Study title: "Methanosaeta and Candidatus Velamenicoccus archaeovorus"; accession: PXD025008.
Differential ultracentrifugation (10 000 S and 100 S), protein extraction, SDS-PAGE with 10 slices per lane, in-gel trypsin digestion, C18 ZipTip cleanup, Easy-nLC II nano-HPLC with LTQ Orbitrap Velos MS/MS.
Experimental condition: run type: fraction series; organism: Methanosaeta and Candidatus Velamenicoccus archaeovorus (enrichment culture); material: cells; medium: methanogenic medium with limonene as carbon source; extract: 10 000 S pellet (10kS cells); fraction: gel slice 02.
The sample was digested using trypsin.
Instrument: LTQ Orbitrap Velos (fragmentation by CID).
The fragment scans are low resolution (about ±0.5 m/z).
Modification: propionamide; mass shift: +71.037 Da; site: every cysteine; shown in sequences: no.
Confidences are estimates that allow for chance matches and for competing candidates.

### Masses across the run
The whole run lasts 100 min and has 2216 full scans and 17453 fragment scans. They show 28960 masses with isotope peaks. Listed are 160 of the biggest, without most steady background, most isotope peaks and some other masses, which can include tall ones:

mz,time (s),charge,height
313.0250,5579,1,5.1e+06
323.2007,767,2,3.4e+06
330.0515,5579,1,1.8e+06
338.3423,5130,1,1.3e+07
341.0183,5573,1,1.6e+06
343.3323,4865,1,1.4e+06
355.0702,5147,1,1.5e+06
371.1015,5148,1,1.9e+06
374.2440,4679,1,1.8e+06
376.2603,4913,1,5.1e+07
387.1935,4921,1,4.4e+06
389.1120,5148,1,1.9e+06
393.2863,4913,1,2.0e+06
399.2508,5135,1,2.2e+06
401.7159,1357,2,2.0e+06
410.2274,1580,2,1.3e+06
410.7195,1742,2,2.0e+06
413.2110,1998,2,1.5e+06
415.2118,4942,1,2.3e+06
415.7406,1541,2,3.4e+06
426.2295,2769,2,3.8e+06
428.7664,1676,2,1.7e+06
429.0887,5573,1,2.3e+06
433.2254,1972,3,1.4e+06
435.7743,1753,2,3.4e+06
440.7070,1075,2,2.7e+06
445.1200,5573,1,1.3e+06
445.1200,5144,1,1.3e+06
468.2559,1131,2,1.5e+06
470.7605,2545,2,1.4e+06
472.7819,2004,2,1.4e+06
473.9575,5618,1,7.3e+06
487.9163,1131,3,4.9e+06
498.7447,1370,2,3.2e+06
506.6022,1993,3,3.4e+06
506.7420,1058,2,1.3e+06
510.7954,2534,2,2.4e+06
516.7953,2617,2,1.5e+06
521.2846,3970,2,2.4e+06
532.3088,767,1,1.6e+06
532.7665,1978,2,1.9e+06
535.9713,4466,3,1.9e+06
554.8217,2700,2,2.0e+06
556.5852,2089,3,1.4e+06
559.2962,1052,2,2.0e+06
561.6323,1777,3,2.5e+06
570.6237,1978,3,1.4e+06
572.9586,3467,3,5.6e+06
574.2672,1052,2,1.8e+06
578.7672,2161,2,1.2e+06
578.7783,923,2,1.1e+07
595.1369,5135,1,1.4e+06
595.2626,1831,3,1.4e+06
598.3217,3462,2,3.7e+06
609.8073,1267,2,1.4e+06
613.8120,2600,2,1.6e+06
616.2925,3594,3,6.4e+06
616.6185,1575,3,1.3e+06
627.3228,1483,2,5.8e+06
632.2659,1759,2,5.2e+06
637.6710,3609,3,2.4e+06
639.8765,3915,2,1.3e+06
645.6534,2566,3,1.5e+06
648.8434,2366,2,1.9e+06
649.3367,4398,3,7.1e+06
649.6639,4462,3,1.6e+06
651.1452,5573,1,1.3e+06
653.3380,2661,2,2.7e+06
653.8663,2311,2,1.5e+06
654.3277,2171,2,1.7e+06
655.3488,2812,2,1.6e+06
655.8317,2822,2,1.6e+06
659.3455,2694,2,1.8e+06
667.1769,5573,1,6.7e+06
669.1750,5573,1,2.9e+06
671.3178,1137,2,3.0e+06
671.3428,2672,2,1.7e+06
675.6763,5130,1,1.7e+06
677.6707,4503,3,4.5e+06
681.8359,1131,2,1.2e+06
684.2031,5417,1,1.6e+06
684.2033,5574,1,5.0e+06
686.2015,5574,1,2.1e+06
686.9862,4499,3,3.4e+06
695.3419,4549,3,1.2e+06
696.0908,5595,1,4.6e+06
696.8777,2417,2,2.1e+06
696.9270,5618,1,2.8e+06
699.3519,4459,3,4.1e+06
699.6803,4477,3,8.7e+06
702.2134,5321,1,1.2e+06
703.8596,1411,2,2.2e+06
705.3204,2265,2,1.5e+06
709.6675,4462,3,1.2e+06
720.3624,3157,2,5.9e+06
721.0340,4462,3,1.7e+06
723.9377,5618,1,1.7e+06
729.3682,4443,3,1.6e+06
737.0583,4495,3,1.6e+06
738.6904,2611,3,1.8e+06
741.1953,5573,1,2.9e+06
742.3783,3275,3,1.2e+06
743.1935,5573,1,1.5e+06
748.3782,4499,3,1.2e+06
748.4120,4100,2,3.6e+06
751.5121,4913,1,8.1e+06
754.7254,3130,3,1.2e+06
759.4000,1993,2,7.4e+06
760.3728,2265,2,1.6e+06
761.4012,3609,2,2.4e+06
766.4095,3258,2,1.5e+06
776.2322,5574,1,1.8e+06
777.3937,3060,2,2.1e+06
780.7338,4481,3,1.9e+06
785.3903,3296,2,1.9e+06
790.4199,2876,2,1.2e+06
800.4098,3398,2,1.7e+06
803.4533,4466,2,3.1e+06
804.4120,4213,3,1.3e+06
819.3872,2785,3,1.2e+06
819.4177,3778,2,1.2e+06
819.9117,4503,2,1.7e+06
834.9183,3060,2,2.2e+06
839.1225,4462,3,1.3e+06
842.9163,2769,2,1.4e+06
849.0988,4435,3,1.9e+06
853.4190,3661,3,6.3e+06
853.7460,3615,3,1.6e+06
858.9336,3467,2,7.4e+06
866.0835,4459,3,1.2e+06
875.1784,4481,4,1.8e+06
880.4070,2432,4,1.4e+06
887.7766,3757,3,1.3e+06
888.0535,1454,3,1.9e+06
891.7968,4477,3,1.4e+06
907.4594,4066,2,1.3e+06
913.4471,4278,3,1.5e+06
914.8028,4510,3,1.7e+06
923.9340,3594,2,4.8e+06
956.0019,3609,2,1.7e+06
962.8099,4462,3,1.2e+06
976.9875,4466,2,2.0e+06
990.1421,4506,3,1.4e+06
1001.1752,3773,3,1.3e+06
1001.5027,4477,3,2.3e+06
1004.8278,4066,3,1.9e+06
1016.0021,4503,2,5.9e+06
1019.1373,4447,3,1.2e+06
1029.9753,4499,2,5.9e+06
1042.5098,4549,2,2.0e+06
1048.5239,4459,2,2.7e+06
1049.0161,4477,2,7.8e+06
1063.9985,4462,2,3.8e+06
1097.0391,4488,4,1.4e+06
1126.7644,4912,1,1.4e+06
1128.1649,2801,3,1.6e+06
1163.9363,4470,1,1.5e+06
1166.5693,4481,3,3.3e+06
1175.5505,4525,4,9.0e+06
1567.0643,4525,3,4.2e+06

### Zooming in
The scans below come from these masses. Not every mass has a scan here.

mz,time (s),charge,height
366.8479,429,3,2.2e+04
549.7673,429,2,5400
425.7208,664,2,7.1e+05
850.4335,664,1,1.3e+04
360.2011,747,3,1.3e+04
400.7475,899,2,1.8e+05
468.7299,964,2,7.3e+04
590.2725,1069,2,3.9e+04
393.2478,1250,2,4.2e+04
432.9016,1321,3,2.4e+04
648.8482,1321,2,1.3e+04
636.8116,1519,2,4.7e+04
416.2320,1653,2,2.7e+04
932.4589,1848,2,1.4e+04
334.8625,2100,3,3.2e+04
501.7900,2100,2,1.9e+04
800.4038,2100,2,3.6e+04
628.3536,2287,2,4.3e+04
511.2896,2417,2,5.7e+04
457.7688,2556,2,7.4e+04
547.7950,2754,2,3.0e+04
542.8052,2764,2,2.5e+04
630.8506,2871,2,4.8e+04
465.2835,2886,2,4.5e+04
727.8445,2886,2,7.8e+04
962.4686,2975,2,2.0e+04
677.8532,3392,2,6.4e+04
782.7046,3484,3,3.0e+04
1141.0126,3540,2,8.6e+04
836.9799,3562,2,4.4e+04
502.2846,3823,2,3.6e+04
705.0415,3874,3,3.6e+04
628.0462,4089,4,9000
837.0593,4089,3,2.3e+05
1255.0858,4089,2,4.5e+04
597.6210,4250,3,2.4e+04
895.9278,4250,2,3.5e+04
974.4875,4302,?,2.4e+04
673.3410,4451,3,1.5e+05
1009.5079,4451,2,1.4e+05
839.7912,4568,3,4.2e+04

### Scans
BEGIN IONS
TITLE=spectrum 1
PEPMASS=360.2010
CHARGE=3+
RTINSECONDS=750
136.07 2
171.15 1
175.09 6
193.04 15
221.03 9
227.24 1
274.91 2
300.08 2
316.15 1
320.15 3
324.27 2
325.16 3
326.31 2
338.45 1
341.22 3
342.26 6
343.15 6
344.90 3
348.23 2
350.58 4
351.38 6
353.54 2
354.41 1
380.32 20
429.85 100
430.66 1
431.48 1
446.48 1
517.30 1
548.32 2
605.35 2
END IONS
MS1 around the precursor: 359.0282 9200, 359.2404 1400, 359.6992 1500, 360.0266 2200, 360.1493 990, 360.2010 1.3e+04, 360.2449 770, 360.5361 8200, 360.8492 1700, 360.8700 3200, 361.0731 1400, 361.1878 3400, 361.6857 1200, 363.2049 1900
Ranked matches:
1. GYVAAEVNKK (90%)
Assigned peaks: a2 at 193.04, b2 at 221.03, b3 at 320.15, y9^3 at 341.22, y6^2 at 344.90, y7^2 at 380.32, y8^2 at 429.85

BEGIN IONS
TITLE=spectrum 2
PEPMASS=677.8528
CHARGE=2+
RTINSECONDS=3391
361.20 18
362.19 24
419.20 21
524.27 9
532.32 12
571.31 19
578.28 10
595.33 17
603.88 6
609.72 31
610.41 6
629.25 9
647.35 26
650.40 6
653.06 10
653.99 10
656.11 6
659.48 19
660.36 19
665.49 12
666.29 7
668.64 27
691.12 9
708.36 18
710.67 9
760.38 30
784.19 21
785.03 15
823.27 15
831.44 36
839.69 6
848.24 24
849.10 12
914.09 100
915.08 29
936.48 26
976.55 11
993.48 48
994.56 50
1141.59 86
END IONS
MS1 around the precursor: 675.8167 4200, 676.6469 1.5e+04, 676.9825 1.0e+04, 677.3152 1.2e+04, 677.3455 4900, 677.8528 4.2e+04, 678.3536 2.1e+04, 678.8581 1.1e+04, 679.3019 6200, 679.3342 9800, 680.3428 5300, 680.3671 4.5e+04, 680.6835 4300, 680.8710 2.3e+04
Ranked matches:
1. NVFYALDIGSQK (99%)
Assigned peaks: b3 at 361.20, y3 at 362.19, y4 at 419.20, b4 at 524.27, y5 at 532.32, y10^2 at 571.31, b5-NH3 at 578.28, b5 at 595.33, y6 at 647.35, b6 at 708.36, y7 at 760.38, b7 at 823.27, y8 at 831.44, b8 at 936.48, y9-H2O or b9-NH3 at 976.55, b9 at 993.48, y9 at 994.56, y10 at 1141.59

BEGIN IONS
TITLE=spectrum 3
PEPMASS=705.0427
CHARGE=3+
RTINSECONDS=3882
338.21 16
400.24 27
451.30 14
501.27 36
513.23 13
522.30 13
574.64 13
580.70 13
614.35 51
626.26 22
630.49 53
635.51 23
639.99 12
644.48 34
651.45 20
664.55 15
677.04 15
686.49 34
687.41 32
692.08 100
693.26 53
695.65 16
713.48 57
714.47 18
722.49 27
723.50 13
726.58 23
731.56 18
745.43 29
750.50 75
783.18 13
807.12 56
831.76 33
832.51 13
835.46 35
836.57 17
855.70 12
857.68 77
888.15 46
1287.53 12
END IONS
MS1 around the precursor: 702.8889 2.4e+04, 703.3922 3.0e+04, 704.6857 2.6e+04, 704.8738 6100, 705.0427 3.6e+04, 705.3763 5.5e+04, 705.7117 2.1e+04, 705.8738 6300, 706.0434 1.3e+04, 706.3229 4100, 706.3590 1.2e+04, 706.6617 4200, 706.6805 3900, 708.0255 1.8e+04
Ranked matches: unassigned

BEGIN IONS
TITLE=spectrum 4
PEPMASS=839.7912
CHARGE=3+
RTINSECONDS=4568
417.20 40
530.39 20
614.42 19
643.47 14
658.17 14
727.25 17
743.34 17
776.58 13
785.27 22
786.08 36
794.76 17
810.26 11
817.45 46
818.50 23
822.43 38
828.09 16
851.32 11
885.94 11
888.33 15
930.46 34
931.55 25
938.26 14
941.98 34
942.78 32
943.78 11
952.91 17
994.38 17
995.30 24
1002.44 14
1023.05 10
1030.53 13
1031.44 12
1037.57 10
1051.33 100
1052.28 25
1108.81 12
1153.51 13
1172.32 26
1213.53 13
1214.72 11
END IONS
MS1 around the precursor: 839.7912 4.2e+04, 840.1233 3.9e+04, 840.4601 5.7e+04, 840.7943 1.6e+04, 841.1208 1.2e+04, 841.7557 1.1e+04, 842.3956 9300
Ranked matches:
1. LVNMGVEPFLITSSVICLINQR (99%)
Assigned peaks: y3 at 417.20, y4 at 530.39, b6 at 614.42, y5 at 643.47, b12^2 at 658.17, b7 at 743.34, b15^2 at 794.76, y6 at 817.45, y6 iso1 at 818.50, b8-H2O at 822.43, b16^2 at 851.32, y15^2 at 888.33, y7 at 930.46, y7 iso1 at 931.55, b17^2 at 938.26, y16^2 at 952.91, y17^2 at 1002.44, y18^2 at 1030.53, b19^2 at 1051.33, y20^2 at 1153.51, b21^2 at 1172.32, b11 at 1213.53, b11 iso1 at 1214.72

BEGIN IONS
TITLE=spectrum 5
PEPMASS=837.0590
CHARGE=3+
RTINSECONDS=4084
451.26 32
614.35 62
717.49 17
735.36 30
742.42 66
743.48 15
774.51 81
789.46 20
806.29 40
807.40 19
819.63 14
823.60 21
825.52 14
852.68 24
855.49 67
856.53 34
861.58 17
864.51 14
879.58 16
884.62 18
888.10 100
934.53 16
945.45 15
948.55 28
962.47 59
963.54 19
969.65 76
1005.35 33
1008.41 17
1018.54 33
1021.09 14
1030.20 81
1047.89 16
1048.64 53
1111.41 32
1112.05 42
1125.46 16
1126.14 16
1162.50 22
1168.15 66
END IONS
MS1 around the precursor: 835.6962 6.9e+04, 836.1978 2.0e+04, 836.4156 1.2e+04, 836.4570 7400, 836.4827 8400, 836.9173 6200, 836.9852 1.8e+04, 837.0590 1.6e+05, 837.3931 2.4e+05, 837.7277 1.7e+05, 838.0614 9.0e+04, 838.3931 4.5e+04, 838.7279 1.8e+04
Ranked matches:
1. NADLSAYAGVNDGDQYLQYYIR (99%)
Assigned peaks: y3 at 451.26, y4 at 614.35, y11^2 at 717.49, b7 at 735.36, y5 at 742.42, y5 iso1 at 743.48, y12^2 at 774.51, b8 at 806.29, b8 iso1 at 807.40, y14^2 at 852.68, y6 at 855.49, y6 iso1 at 856.53, b17^2 at 884.62, y15^2 at 888.10, b10-NH3 at 945.45, b18^2 at 948.55, b10 at 962.47, b10 iso1 at 963.54, y16^2 at 969.65, y17^2 at 1005.35, y7 at 1018.54, b19-H2O^2 at 1021.09, b19^2 at 1030.20, y18^2 at 1048.64, b20^2 at 1111.41, y20^2 at 1162.50, b21^2 at 1168.15

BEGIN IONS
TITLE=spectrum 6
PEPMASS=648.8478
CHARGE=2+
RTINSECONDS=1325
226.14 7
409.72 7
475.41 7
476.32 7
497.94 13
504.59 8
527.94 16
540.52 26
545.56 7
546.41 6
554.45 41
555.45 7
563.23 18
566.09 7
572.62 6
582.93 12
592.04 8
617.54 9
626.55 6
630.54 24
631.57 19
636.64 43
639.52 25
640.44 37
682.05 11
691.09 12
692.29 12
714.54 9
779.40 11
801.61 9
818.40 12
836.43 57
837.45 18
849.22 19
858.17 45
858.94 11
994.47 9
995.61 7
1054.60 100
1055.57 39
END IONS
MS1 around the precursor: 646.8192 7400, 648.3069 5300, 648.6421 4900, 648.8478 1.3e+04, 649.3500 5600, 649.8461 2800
Ranked matches:
1. NKPENPLISER (98%)
Assigned peaks: b2-NH3 at 226.14, y9^2 at 527.94, b5-NH3 at 566.09, y10^2 at 592.04, y5 at 617.54, y6 at 714.54, y9 at 1054.60, y9 iso1 at 1055.57

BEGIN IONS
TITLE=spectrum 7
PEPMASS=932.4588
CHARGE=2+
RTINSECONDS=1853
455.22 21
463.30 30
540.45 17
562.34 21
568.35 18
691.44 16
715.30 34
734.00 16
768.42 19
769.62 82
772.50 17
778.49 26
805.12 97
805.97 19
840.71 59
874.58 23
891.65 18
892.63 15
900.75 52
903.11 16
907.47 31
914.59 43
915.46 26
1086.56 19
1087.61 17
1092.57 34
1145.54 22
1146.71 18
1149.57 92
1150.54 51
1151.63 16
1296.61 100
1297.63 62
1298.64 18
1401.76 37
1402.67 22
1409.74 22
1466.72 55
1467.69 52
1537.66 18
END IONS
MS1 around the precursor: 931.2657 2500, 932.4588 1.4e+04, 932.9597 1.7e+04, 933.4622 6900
Ranked matches:
1. ALAAAGIM[+15.9949]GGQESEVSGATK (99%)
Assigned peaks: b6 at 455.22, y5 at 463.30, a7 at 540.45, y6 at 562.34, b7 at 568.35, y7 at 691.44, b8 at 715.30, y15^2 at 734.00, y16^2 at 769.62, b9 at 772.50, y8 at 778.49, y17^2 at 805.12, y18^2 at 840.71, y9 at 907.47, b12 at 1086.56, y11 at 1092.57, y12 at 1149.57, y12 iso1 at 1150.54, y13 at 1296.61, y13 iso1 at 1297.63, b15 at 1401.76, b15 iso1 at 1402.67, y14 at 1409.74, y15 at 1466.72, y15 iso1 at 1467.69, y16 at 1537.66

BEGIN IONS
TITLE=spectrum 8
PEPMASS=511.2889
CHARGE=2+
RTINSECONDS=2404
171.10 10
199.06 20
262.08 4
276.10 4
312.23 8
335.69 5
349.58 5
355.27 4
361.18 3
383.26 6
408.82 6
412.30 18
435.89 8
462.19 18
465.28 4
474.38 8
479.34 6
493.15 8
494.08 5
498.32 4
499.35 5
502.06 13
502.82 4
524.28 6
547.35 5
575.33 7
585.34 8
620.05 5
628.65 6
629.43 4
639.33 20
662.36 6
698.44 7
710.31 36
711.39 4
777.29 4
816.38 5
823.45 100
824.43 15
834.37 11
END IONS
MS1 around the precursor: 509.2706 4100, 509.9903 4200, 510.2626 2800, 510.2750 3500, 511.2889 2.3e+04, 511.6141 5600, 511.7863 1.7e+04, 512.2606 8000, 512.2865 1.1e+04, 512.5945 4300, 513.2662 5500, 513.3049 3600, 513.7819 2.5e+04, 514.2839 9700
Ranked matches:
1. VVLADYVSR (99%)
Assigned peaks: a2 at 171.10, b2 at 199.06, y2 at 262.08, b3 at 312.23, a4 at 355.27, y3 at 361.18, b4 at 383.26, y7^2 at 412.30, y8^2 at 462.19, b5 at 498.32, precursor-H2O^2 at 502.06, y4 at 524.28, y5 at 639.33, y6 at 710.31, y6 iso1 at 711.39, y7 at 823.45, y7 iso1 at 824.43

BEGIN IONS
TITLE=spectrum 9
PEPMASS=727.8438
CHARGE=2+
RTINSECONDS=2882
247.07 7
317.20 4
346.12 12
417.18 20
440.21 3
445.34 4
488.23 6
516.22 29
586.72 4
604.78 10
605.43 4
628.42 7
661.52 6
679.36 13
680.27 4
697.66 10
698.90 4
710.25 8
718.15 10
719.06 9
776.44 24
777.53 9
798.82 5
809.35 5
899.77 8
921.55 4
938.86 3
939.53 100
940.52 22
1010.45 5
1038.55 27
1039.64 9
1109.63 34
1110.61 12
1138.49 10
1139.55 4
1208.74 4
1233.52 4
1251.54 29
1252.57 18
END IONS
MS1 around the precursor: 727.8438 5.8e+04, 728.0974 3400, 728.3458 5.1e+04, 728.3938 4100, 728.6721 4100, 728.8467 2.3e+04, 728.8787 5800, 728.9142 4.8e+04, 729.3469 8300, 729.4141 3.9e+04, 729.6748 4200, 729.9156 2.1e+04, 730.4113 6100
Ranked matches:
1. DMVAVYDDTGAIGK (99%)
Assigned peaks: b2 at 247.07, y3 at 317.20, b3 at 346.12, b4 at 417.18, y5 at 445.34, a5 at 488.23, b5 at 516.22, y12^2 at 604.78, b6 at 679.36, b6 iso1 at 680.27, y8 at 776.44, y8 iso1 at 777.53, y9-H2O at 921.55, y9 at 939.53, y9 iso1 at 940.52, b9 at 1010.45, y10 at 1038.55, y10 iso1 at 1039.64, y11 at 1109.63, y11 iso1 at 1110.61, b11 at 1138.49, b11 iso1 at 1139.55, y12 at 1208.74, b12-H2O at 1233.52, b12 at 1251.54, b12 iso1 at 1252.57

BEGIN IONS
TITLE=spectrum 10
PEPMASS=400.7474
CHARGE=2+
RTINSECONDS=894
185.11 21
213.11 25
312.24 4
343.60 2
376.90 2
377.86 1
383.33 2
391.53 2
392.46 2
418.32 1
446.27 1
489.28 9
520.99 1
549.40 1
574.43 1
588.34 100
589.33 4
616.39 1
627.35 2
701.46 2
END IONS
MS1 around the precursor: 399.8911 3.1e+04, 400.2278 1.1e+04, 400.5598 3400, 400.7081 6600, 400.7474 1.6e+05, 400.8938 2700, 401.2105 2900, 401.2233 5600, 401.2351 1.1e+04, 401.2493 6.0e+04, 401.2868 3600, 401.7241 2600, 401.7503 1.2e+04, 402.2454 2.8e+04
Ranked matches:
1. VIVAEAAK (99%)
Assigned peaks: a2 at 185.11, b2 at 213.11, b3 at 312.24, b4 at 383.33, y5 at 489.28, y6 at 588.34, y6 iso1 at 589.33, y7 at 701.46

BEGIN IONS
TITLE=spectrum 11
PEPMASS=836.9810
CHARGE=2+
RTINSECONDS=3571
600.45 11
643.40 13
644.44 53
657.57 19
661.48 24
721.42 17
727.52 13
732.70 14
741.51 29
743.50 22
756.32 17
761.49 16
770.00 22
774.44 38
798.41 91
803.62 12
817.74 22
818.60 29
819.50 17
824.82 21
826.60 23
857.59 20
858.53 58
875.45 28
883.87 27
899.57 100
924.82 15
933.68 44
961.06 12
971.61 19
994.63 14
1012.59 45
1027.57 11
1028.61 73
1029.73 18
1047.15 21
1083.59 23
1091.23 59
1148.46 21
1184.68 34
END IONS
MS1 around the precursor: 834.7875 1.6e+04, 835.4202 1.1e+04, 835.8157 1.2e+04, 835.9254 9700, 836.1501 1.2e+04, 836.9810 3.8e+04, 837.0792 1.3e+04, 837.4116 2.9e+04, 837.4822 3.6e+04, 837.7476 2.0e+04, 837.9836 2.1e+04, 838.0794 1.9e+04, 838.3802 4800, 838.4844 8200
Ranked matches:
1. YILVTAITPTPLGEGK (90%)
Assigned peaks: y6 at 600.45, b6-H2O at 643.40, b6 at 661.48, b7 at 774.44, y8 at 798.41, b8-H2O at 857.59, b8 at 875.45, y9 at 899.57, y10 at 1012.59, y11 at 1083.59, y12 at 1184.68

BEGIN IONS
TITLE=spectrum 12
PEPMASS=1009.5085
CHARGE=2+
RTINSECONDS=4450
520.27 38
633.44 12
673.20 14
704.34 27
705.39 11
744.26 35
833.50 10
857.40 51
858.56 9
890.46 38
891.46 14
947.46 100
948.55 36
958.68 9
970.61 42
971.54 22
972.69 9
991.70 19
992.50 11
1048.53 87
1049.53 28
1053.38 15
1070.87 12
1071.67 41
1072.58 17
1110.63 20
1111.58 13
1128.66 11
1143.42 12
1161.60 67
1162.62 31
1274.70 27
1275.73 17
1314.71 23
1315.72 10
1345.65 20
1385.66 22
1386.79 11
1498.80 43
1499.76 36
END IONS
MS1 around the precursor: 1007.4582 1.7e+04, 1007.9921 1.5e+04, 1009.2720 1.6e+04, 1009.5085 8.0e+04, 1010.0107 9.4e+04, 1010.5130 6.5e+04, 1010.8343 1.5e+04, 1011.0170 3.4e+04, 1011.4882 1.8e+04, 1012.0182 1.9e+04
Ranked matches:
1. AMIEDIAILTGGEAITEDR (99%)
Assigned peaks: y4 at 520.27, y5 at 633.44, y6 at 704.34, y6 iso1 at 705.39, b7 at 744.26, y7 at 833.50, b8 at 857.40, b8 iso1 at 858.56, y8 at 890.46, y8 iso1 at 891.46, y9 at 947.46, y9 iso1 at 948.55, b9 at 970.61, b9 iso1 at 971.54, y10 at 1048.53, y10 iso1 at 1049.53, b10 at 1071.67, b10 iso1 at 1072.58, b11-H2O at 1110.63, b11-H2O iso1 at 1111.58, b11 at 1128.66, y11 at 1161.60, y11 iso1 at 1162.62, y12 at 1274.70, y12 iso1 at 1275.73, b13 at 1314.71, b13 iso1 at 1315.72, y13 at 1345.65, b14 at 1385.66, b14 iso1 at 1386.79, b15 at 1498.80, b15 iso1 at 1499.76

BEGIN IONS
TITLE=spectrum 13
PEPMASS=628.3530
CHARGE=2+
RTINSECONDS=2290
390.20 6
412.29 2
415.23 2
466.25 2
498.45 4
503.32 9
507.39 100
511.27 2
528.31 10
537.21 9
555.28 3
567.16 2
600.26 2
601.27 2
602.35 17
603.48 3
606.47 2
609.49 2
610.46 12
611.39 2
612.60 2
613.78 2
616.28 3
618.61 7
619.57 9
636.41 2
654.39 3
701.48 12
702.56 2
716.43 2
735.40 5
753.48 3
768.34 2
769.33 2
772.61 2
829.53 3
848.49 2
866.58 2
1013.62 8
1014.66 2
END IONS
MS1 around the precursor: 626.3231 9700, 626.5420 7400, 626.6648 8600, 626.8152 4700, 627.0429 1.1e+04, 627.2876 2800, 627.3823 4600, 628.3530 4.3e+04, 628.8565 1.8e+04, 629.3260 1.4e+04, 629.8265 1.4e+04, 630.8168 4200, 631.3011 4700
Ranked matches:
1. ELPSGAVVINTR (99%)
Assigned peaks: y3 at 390.20, b5-H2O at 466.25, y4 at 503.32, y10^2 at 507.39, b6-H2O at 537.21, b6 at 555.28, y5 at 602.35, y5 iso1 at 603.48, precursor-H2O^2 at 619.57, b7-H2O at 636.41, b7 at 654.39, y6 at 701.48, y6 iso1 at 702.56, b8-H2O at 735.40, b8 at 753.48, y7 at 772.61, y8 at 829.53, b9-H2O at 848.49, b9 at 866.58, y10 at 1013.62, y10 iso1 at 1014.66

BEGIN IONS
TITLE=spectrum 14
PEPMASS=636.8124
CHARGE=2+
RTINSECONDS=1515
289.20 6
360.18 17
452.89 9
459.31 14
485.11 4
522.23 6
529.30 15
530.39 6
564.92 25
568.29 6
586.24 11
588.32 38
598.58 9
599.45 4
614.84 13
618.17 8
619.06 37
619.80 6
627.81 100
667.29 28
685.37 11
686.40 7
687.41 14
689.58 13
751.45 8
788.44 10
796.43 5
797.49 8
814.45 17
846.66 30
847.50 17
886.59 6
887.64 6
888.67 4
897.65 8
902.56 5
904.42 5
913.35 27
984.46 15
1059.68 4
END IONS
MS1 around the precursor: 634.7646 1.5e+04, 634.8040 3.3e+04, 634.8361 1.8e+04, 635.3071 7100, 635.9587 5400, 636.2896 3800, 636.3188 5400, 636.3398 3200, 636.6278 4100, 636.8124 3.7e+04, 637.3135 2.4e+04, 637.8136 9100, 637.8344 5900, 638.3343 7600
Ranked matches:
1. [-17.0265]-QTGTNTVEVANR (99%)
Assigned peaks: y2 at 289.20, y3 at 360.18, y4 at 459.31, b5 at 485.11, b6-H2O at 568.29, b6 at 586.24, y5 at 588.32, precursor-H2O^2 at 627.81, b7-H2O at 667.29, b7 at 685.37, y6 at 687.41, y7 at 788.44, b8-H2O at 796.43, b8-NH3 at 797.49, b8 at 814.45, y8 at 902.56, b9 at 913.35, b10 at 984.46

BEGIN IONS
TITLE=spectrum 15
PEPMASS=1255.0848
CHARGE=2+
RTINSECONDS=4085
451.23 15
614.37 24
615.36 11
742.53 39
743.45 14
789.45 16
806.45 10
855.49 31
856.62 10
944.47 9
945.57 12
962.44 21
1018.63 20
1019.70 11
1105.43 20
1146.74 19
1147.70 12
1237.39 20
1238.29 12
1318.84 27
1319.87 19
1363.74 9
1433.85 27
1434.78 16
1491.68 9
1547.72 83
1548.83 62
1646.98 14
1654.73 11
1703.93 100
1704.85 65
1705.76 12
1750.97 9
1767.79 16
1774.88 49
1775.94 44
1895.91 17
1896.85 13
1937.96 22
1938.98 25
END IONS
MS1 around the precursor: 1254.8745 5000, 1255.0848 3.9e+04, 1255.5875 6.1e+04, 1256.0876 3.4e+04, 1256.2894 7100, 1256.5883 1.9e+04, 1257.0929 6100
The same neutral mass as scan 5, in a different charge state and at about the same time. Recurring here: that scan's b8, b10, y3, y4, y5, y6 and y7.
Ranked matches:
1. NADLSAYAGVNDGDQYLQYYIR (99%)
Assigned peaks: y3 at 451.23, y4 at 614.37, y4 iso1 at 615.36, y5 at 742.53, y5 iso1 at 743.45, b8-NH3 at 789.45, b8 at 806.45, y6 at 855.49, y6 iso1 at 856.62, b10-H2O at 944.47, b10-NH3 at 945.57, b10 at 962.44, y7 at 1018.63, y7 iso1 at 1019.70, y19^2 at 1105.43, y8 at 1146.74, y8 iso1 at 1147.70, y10 at 1318.84, y10 iso1 at 1319.87, b14 at 1363.74, y11 at 1433.85, y11 iso1 at 1434.78, b15 at 1491.68, y12 at 1547.72, y12 iso1 at 1548.83, y13 at 1646.98, b16 at 1654.73, y14 at 1703.93, y14 iso1 at 1704.85, b17 at 1767.79, y15 at 1774.88, y15 iso1 at 1775.94, b18 at 1895.91, b18 iso1 at 1896.85, y16 at 1937.96, y16 iso1 at 1938.98

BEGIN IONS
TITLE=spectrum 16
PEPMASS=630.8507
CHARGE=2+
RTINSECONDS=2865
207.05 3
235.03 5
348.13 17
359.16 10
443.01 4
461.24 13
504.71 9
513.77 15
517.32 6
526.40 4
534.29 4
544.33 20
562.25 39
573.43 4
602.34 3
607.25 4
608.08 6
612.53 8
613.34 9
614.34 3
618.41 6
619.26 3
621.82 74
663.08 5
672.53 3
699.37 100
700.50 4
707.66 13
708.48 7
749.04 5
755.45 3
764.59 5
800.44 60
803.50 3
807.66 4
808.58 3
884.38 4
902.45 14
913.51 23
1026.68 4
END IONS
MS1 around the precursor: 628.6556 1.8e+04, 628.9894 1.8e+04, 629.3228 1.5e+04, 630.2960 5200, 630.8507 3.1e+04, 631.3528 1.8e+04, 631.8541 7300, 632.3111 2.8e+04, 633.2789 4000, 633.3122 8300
Ranked matches:
1. SFLLTPSGVSPR (99%)
Assigned peaks: a2 at 207.05, b2 at 235.03, b3 at 348.13, y3 at 359.16, b4 at 461.24, y10-H2O^2 at 504.71, y10^2 at 513.77, a5 at 534.29, b5-H2O at 544.33, b5 at 562.25, y6 at 602.34, precursor-H2O^2 at 621.82, y7 at 699.37, y7 iso1 at 700.50, y8 at 800.44, b8 at 803.50, b9-H2O at 884.38, b9 at 902.45, y9 at 913.51, y10 at 1026.68

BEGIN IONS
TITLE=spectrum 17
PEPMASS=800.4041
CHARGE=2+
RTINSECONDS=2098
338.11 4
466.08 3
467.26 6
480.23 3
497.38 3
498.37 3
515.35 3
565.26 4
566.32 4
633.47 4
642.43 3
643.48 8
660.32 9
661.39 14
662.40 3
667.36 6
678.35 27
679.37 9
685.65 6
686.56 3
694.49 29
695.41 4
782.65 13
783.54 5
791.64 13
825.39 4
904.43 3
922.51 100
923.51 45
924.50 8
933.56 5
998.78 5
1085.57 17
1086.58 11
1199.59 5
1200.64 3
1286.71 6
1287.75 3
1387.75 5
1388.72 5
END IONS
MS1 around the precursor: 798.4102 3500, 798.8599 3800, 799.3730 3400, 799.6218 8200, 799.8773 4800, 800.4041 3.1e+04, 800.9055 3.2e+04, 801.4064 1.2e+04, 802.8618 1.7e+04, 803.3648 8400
Ranked matches:
1. VITSNYPGTTVEYR (99%)
Assigned peaks: y2 at 338.11, y3 at 467.26, b5-H2O at 497.38, b5-NH3 at 498.37, b5 at 515.35, y4 at 566.32, b6-H2O at 660.32, b6-NH3 at 661.39, b6-NH3 iso1 at 662.40, y5 at 667.36, b6 at 678.35, b6 iso1 at 679.37, y12^2 at 694.49, precursor-H2O^2 at 791.64, y7 at 825.39, y8-H2O at 904.43, y8 at 922.51, y8 iso1 at 923.51, b9 at 933.56, y9 at 1085.57, y9 iso1 at 1086.58, y10 at 1199.59, y10 iso1 at 1200.64, y11 at 1286.71, y11 iso1 at 1287.75, y12 at 1387.75, y12 iso1 at 1388.72

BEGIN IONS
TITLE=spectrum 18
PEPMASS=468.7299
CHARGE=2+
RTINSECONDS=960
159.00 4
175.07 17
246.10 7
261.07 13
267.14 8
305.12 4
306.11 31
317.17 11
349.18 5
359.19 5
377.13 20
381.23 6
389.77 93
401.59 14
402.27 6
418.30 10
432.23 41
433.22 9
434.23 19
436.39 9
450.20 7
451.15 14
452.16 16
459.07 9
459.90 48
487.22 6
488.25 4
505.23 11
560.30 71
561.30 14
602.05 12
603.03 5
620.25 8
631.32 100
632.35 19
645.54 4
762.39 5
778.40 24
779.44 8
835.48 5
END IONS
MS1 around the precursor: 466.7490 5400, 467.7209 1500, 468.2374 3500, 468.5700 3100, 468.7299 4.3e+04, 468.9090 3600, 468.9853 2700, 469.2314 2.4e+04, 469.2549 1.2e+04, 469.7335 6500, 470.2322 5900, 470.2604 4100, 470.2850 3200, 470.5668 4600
Ranked matches:
1. TGFAQDAAR (99%)
Assigned peaks: b2 at 159.00, y1 at 175.07, y2 at 246.10, b3 at 306.11, y3 at 317.17, a4 at 349.18, b4-H2O at 359.19, b4 at 377.13, y7^2 at 389.77, y8^2 at 418.30, y4 at 432.23, y4 iso1 at 433.22, precursor-H2O^2 at 459.90, b5-H2O at 487.22, b5 at 505.23, y5 at 560.30, y5 iso1 at 561.30, b6 at 620.25, y6 at 631.32, y6 iso1 at 632.35, b8 at 762.39, y7 at 778.40, y7 iso1 at 779.44, y8 at 835.48

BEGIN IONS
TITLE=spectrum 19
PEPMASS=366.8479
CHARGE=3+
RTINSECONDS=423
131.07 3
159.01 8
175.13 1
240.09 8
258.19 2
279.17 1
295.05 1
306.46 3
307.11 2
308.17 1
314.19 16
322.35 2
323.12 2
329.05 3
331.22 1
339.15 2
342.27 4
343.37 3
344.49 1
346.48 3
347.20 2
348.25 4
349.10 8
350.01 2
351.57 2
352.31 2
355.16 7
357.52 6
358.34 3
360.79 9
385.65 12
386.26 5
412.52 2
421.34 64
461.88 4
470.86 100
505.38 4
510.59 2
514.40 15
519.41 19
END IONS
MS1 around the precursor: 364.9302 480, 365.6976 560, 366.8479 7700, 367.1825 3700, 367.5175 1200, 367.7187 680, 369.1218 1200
Ranked matches:
1. ASVASAGNEHR (99%)
Assigned peaks: a2 at 131.07, b2 at 159.01, b3-H2O at 240.09, b3 at 258.19, y9^3 at 314.19, b4 at 329.05, y6^2 at 342.27, precursor-H2O^3 at 360.79, y7^2 at 385.65, y8^2 at 421.34, y9^2 at 470.86, y10^2 at 514.40

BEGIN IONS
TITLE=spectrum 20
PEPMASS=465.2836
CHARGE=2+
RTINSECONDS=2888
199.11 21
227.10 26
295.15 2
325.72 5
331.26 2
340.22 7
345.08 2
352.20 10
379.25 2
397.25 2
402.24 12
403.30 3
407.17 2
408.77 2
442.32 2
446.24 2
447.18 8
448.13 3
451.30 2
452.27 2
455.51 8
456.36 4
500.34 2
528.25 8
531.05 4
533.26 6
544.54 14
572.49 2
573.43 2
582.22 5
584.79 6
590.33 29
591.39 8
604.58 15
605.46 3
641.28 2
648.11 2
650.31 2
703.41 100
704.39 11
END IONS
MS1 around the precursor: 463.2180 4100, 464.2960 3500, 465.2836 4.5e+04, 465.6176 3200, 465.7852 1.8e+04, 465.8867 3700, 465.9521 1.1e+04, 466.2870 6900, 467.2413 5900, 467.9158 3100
Ranked matches:
1. LILGMGGIR (99%)
Assigned peaks: a2 at 199.11, b2 at 227.10, b3 at 340.22, y3 at 345.08, y7^2 at 352.20, b4-H2O at 379.25, b4 at 397.25, y4 at 402.24, y4 iso1 at 403.30, a5 at 500.34, b5 at 528.25, y5 at 533.26, y6 at 590.33, y6 iso1 at 591.39, y7 at 703.41, y7 iso1 at 704.39

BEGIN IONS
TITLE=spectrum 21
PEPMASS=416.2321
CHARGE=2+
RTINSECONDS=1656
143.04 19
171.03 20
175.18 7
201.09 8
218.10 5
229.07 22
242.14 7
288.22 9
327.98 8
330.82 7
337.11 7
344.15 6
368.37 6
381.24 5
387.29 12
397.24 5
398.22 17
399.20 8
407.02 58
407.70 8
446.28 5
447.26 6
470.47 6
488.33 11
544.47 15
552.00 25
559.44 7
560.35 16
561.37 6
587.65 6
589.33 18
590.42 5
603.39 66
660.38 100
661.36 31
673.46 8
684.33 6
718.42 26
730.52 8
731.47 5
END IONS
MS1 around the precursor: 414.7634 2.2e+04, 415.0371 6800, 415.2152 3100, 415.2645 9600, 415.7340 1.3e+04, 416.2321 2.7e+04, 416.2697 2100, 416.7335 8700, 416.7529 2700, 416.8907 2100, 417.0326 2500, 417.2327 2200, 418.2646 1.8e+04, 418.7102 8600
Ranked matches:
1. IDDTVLR (99%)
Assigned peaks: y1 at 175.18, a2 at 201.09, b2 at 229.07, y2 at 288.22, b3 at 344.15, y3 at 387.29, precursor-H2O^2 at 407.02, y4-H2O at 470.47, y4 at 488.33, y5 at 603.39, y6 at 718.42

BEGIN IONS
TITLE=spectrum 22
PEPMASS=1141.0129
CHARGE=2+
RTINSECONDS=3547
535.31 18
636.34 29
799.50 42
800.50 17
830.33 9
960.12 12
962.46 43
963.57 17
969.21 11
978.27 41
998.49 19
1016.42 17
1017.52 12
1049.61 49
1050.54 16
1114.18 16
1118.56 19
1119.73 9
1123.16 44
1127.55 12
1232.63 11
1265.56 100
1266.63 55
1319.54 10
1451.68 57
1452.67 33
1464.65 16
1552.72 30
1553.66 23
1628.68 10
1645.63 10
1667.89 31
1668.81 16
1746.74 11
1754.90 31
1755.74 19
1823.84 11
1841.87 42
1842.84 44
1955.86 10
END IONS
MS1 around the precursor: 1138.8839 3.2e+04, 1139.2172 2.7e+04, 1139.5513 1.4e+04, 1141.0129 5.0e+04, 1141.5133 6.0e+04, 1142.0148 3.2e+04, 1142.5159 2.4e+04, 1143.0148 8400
Ranked matches:
1. YYISSDTWESSYYTSTLSK (99%)
Assigned peaks: y5 at 535.31, y6 at 636.34, y7 at 799.50, y7 iso1 at 800.50, b7 at 830.33, y8 at 962.46, y8 iso1 at 963.57, y17^2 at 978.27, b8-H2O at 998.49, b8 at 1016.42, b8 iso1 at 1017.52, y9 at 1049.61, y9 iso1 at 1050.54, y10-H2O at 1118.56, y10-H2O iso1 at 1119.73, b9-H2O at 1127.55, b10 at 1232.63, y11 at 1265.56, y11 iso1 at 1266.63, b11 at 1319.54, y12 at 1451.68, y12 iso1 at 1452.67, b12-H2O at 1464.65, y13 at 1552.72, y13 iso1 at 1553.66, b13-NH3 at 1628.68, b13 at 1645.63, y14 at 1667.89, y14 iso1 at 1668.81, b14 at 1746.74, y15 at 1754.90, y15 iso1 at 1755.74, y16-H2O at 1823.84, y16 at 1841.87, y16 iso1 at 1842.84

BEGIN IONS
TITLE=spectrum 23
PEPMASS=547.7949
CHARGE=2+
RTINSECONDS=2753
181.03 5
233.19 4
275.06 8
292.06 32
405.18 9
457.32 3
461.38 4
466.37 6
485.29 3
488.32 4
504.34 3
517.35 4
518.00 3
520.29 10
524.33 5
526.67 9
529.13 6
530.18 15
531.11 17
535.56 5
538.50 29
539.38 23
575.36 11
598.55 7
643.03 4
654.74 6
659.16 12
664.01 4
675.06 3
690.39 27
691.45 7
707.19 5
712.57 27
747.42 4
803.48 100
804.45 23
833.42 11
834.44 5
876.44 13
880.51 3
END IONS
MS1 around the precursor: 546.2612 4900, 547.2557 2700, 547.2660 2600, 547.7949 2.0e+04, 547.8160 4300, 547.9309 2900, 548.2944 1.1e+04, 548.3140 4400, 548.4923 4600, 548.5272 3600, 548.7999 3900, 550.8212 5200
Ranked matches:
1. YQLDSSLLR (99%)
Assigned peaks: b2-NH3 at 275.06, b2 at 292.06, b3 at 405.18, y8-H2O^2 at 457.32, y8^2 at 466.37, y4 at 488.32, b4 at 520.29, y5 at 575.36, y6 at 690.39, y6 iso1 at 691.45, y7 at 803.48, y7 iso1 at 804.45

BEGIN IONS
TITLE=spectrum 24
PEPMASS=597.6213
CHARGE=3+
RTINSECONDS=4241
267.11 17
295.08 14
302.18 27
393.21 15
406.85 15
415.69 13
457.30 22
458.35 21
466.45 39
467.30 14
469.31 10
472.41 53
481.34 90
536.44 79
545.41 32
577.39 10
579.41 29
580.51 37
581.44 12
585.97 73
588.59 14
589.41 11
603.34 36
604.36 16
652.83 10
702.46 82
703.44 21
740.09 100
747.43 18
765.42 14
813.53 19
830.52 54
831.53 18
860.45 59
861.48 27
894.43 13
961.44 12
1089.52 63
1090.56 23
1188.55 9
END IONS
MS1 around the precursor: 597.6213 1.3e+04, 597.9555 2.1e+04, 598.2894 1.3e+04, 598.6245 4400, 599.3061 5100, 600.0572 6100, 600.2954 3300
Ranked matches:
1. FFCYDLTQVPLMDK (99%)
Assigned peaks: b2 at 295.08, y5^2 at 302.18, y3 at 393.21, y7-H2O^2 at 406.85, y7^2 at 415.69, y8-H2O^2 at 457.30, y8^2 at 466.45, b3 at 469.31, b7-H2O^2 at 472.41, b7^2 at 481.34, b8-H2O^2 at 536.44, b8^2 at 545.41, y10^2 at 580.51, b9-H2O^2 at 585.97, y5 at 603.34, y6 at 702.46, y6 iso1 at 703.44, y12-H2O^2 at 740.09, b5 at 747.43, b12^2 at 765.42, y7-NH3 or y13-H2O^2 at 813.53, y7 at 830.52, y7 iso1 at 831.53, b6 at 860.45, b6 iso1 at 861.48, b7 at 961.44, b8 at 1089.52, b8 iso1 at 1090.56, b9 at 1188.55

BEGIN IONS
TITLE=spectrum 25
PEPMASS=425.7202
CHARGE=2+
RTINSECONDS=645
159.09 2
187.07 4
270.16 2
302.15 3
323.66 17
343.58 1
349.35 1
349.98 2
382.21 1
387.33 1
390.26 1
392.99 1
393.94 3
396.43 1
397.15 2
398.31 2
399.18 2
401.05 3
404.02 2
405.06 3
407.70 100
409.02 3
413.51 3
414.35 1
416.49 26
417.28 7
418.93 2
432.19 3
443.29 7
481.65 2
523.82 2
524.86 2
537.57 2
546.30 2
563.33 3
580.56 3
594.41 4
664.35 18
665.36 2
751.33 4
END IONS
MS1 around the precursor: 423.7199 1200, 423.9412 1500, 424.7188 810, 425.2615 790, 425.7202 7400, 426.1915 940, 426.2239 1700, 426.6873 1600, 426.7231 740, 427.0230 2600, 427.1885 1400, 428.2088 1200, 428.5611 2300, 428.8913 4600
Ranked matches:
1. VSTMPTSK (98%)
Assigned peaks: b2 at 187.07, y6-H2O^2 at 323.66, precursor-H2O^2 at 416.49, y4 at 432.19, y5 at 563.33, y6 at 664.35, y6 iso1 at 665.36, y7 at 751.33

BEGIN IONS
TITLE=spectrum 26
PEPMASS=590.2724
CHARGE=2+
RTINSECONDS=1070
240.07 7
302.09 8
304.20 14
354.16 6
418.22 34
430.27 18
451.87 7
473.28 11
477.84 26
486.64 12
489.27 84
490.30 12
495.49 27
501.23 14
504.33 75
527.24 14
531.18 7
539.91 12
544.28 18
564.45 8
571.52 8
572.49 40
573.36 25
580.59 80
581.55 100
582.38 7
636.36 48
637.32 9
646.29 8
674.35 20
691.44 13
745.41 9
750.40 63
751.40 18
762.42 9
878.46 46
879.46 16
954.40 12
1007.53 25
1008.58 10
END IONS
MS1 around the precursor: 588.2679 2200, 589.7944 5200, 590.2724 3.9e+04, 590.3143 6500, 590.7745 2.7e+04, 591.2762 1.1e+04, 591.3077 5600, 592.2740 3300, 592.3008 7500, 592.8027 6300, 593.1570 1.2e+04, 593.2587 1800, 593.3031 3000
Ranked matches:
1. TAEQNFANER (99%)
Assigned peaks: b3 at 302.09, y2 at 304.20, y3 at 418.22, b4 at 430.27, y4 at 489.27, y4 iso1 at 490.30, y8-H2O^2 at 495.49, y8^2 at 504.33, b5-NH3 at 527.24, y9^2 at 539.91, b5 at 544.28, precursor-H2O^2 at 581.55, y5 at 636.36, y5 iso1 at 637.32, b6-NH3 at 674.35, b6 at 691.44, b7-NH3 at 745.41, y6 at 750.40, y6 iso1 at 751.40, b7 at 762.42, y7 at 878.46, y7 iso1 at 879.46, y8 at 1007.53, y8 iso1 at 1008.58

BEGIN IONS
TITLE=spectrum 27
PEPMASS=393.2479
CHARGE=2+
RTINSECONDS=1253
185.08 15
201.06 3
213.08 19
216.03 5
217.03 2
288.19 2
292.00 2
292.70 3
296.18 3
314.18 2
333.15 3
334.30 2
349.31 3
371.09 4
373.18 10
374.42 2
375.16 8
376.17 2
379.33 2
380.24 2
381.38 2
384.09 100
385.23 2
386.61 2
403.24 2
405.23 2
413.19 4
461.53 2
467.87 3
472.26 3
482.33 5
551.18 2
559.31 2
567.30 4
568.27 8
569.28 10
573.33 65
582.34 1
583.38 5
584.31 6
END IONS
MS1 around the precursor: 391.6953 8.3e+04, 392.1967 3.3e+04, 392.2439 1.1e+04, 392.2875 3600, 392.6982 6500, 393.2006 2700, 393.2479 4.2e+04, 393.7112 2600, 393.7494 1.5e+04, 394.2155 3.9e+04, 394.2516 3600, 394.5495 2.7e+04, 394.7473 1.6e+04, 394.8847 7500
Ranked matches:
1. IVTVPTR (25%)
Assigned peaks: a2 at 185.08, b2 at 213.08, b3-H2O at 296.18, b3 at 314.18, y3 at 373.18, precursor-H2O^2 at 384.09, b4 at 413.19, y4 at 472.26, a5 at 482.33, y5 at 573.33, a6 at 583.38

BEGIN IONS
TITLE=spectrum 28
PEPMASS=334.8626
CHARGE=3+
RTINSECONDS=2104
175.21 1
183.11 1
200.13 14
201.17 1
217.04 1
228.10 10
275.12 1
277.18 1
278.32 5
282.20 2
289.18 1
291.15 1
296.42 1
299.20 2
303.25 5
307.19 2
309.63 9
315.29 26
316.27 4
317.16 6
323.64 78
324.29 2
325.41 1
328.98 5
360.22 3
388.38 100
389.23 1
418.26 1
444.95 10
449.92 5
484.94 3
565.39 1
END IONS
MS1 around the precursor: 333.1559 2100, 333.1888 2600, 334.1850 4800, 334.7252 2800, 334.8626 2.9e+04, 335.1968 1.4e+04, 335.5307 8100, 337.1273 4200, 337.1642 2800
Ranked matches:
1. NLIPFDKR (85%)
Assigned peaks: a2 at 200.13, b2 at 228.10, y2 at 303.25, b3-NH3 at 324.29, precursor-H2O^3 at 328.98, y6^2 at 388.38, y7^2 at 444.95

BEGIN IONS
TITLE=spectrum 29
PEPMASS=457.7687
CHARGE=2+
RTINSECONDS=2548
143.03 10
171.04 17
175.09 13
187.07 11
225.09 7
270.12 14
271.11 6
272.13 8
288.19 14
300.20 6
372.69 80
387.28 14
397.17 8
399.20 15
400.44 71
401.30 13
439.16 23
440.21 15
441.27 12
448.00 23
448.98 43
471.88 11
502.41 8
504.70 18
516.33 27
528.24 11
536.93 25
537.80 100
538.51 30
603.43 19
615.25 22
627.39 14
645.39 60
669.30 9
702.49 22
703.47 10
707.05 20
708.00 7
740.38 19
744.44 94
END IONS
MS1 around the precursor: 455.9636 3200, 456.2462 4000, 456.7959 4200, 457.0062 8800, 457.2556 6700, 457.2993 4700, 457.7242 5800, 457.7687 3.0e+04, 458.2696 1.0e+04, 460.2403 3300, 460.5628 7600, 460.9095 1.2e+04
Ranked matches:
1. GIVEEVIR (99%)
Assigned peaks: a2 at 143.03, b2 at 171.04, y1 at 175.09, b3 at 270.12, y2 at 288.19, y6^2 at 372.69, y3 at 387.28, b4 at 399.20, precursor-H2O^2 at 448.98, y4 at 516.33, b5 at 528.24, b6 at 627.39, y5 at 645.39, b7 at 740.38, y6 at 744.44

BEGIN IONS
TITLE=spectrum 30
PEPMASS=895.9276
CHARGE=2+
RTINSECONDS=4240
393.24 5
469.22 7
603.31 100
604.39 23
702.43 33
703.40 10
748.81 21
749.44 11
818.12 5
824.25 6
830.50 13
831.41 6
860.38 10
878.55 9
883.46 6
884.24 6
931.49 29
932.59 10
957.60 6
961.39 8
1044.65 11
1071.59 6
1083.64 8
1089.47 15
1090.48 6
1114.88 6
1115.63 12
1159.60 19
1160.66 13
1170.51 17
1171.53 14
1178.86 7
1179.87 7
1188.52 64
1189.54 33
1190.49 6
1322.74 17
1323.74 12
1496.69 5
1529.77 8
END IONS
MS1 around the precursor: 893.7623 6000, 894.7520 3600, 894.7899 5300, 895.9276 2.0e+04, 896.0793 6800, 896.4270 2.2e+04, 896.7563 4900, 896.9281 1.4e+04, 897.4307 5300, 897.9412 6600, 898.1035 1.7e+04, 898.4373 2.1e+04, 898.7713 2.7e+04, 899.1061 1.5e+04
The same neutral mass as scan 24, at another charge and at about the same time. Shared peaks include scan 24's b6, b7, b8, b9, y3, y5, y6 and y7.
Ranked matches:
1. FFCYDLTQVPLMDK (99%)
Assigned peaks: y3 at 393.24, b3 at 469.22, y5 at 603.31, y5 iso1 at 604.39, y6 at 702.43, y6 iso1 at 703.40, y12^2 at 748.81, y7 at 830.50, y7 iso1 at 831.41, b6 at 860.38, y8 at 931.49, y8 iso1 at 932.59, b7 at 961.39, y9 at 1044.65, b8-H2O at 1071.59, b8 at 1089.47, b8 iso1 at 1090.48, y10 at 1159.60, y10 iso1 at 1160.66, b9-H2O at 1170.51, b9 at 1188.52, b9 iso1 at 1189.54, y11 at 1322.74, y11 iso1 at 1323.74, y12 at 1496.69, b12 at 1529.77

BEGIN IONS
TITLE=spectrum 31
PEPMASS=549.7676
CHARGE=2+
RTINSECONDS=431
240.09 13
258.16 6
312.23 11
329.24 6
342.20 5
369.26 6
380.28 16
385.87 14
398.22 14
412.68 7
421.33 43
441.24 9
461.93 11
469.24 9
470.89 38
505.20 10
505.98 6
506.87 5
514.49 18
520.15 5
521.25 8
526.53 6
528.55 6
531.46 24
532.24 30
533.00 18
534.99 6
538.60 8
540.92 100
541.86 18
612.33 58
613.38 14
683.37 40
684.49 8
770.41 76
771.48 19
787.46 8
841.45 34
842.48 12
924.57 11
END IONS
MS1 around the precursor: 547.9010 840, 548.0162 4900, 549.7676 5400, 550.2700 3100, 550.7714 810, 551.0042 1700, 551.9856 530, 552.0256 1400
Same neutral mass as scan 19, at another charge and at about the same time. Recurring here: that scan's b3, b4, y6^2, y7^2, y8^2, y9^2 and y10^2.
Ranked matches:
1. ASVASAGNEHR (99%)
Assigned peaks: b3-H2O at 240.09, b3 at 258.16, y2 at 312.23, b4 at 329.24, y6^2 at 342.20, y7^2 at 385.87, b5-H2O at 398.22, y8^2 at 421.33, y3 at 441.24, y9-H2O^2 at 461.93, b6-H2O at 469.24, y9^2 at 470.89, y10^2 at 514.49, precursor-H2O^2 at 540.92, y5 at 612.33, y5 iso1 at 613.38, y6 at 683.37, y6 iso1 at 684.49, y7 at 770.41, y7 iso1 at 771.48, b9 at 787.46, y8 at 841.45, y8 iso1 at 842.48, b10 at 924.57

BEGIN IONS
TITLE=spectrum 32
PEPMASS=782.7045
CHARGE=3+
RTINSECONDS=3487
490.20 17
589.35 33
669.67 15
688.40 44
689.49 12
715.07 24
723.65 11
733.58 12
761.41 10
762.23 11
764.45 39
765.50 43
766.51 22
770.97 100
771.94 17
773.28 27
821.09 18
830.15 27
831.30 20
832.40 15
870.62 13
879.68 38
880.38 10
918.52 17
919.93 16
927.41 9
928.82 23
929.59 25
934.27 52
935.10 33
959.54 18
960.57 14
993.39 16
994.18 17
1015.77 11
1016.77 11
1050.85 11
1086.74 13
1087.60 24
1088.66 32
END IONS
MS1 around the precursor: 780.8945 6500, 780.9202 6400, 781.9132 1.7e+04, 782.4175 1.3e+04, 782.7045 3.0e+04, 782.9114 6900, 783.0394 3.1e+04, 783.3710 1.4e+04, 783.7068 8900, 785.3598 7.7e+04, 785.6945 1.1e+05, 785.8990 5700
Ranked matches:
1. EHNQAIAYLDDGTMVVVEDAR (99%)
Assigned peaks: y4 at 490.20, y5 at 589.35, y6 at 688.40, y6 iso1 at 689.49, b13^2 at 715.07, b7 at 764.45, b15-H2O^2 at 821.09, b15^2 at 830.15, b16-H2O^2 at 870.62, b16^2 at 879.68, y8 at 918.52, b8 at 927.41, b20^2 at 1086.74

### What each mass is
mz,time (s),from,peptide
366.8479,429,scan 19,ASVASAGNEHR
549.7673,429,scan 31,ASVASAGNEHR
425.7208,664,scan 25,VSTMPTSK
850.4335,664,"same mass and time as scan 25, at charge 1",VSTMPTSK
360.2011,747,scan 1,GYVAAEVNKK
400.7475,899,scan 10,VIVAEAAK
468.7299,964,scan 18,TGFAQDAAR
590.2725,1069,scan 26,TAEQNFANER
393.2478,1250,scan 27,IVTVPTR (only a guess)
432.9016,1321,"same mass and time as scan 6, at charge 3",NKPENPLISER
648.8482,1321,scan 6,NKPENPLISER
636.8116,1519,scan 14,[-17.0265]-QTGTNTVEVANR
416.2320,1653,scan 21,IDDTVLR
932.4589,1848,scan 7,ALAAAGIM[+15.9949]GGQESEVSGATK
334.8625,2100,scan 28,NLIPFDKR
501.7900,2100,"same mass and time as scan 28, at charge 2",NLIPFDKR
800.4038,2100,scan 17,VITSNYPGTTVEYR
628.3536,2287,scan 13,ELPSGAVVINTR
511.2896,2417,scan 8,VVLADYVSR
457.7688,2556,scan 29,GIVEEVIR
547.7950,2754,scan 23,YQLDSSLLR
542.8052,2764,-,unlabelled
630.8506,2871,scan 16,SFLLTPSGVSPR
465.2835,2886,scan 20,LILGMGGIR
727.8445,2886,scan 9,DMVAVYDDTGAIGK
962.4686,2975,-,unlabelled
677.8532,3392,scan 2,NVFYALDIGSQK
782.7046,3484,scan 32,EHNQAIAYLDDGTMVVVEDAR
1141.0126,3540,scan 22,YYISSDTWESSYYTSTLSK
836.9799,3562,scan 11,YILVTAITPTPLGEGK
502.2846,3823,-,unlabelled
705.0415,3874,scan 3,unlabelled
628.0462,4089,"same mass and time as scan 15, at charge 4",NADLSAYAGVNDGDQYLQYYIR
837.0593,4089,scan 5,NADLSAYAGVNDGDQYLQYYIR
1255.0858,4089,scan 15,NADLSAYAGVNDGDQYLQYYIR
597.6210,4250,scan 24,FFCYDLTQVPLMDK
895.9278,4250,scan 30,FFCYDLTQVPLMDK
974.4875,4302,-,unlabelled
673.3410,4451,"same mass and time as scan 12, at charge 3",AMIEDIAILTGGEAITEDR
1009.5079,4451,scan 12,AMIEDIAILTGGEAITEDR
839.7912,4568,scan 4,LVNMGVEPFLITSSVICLINQR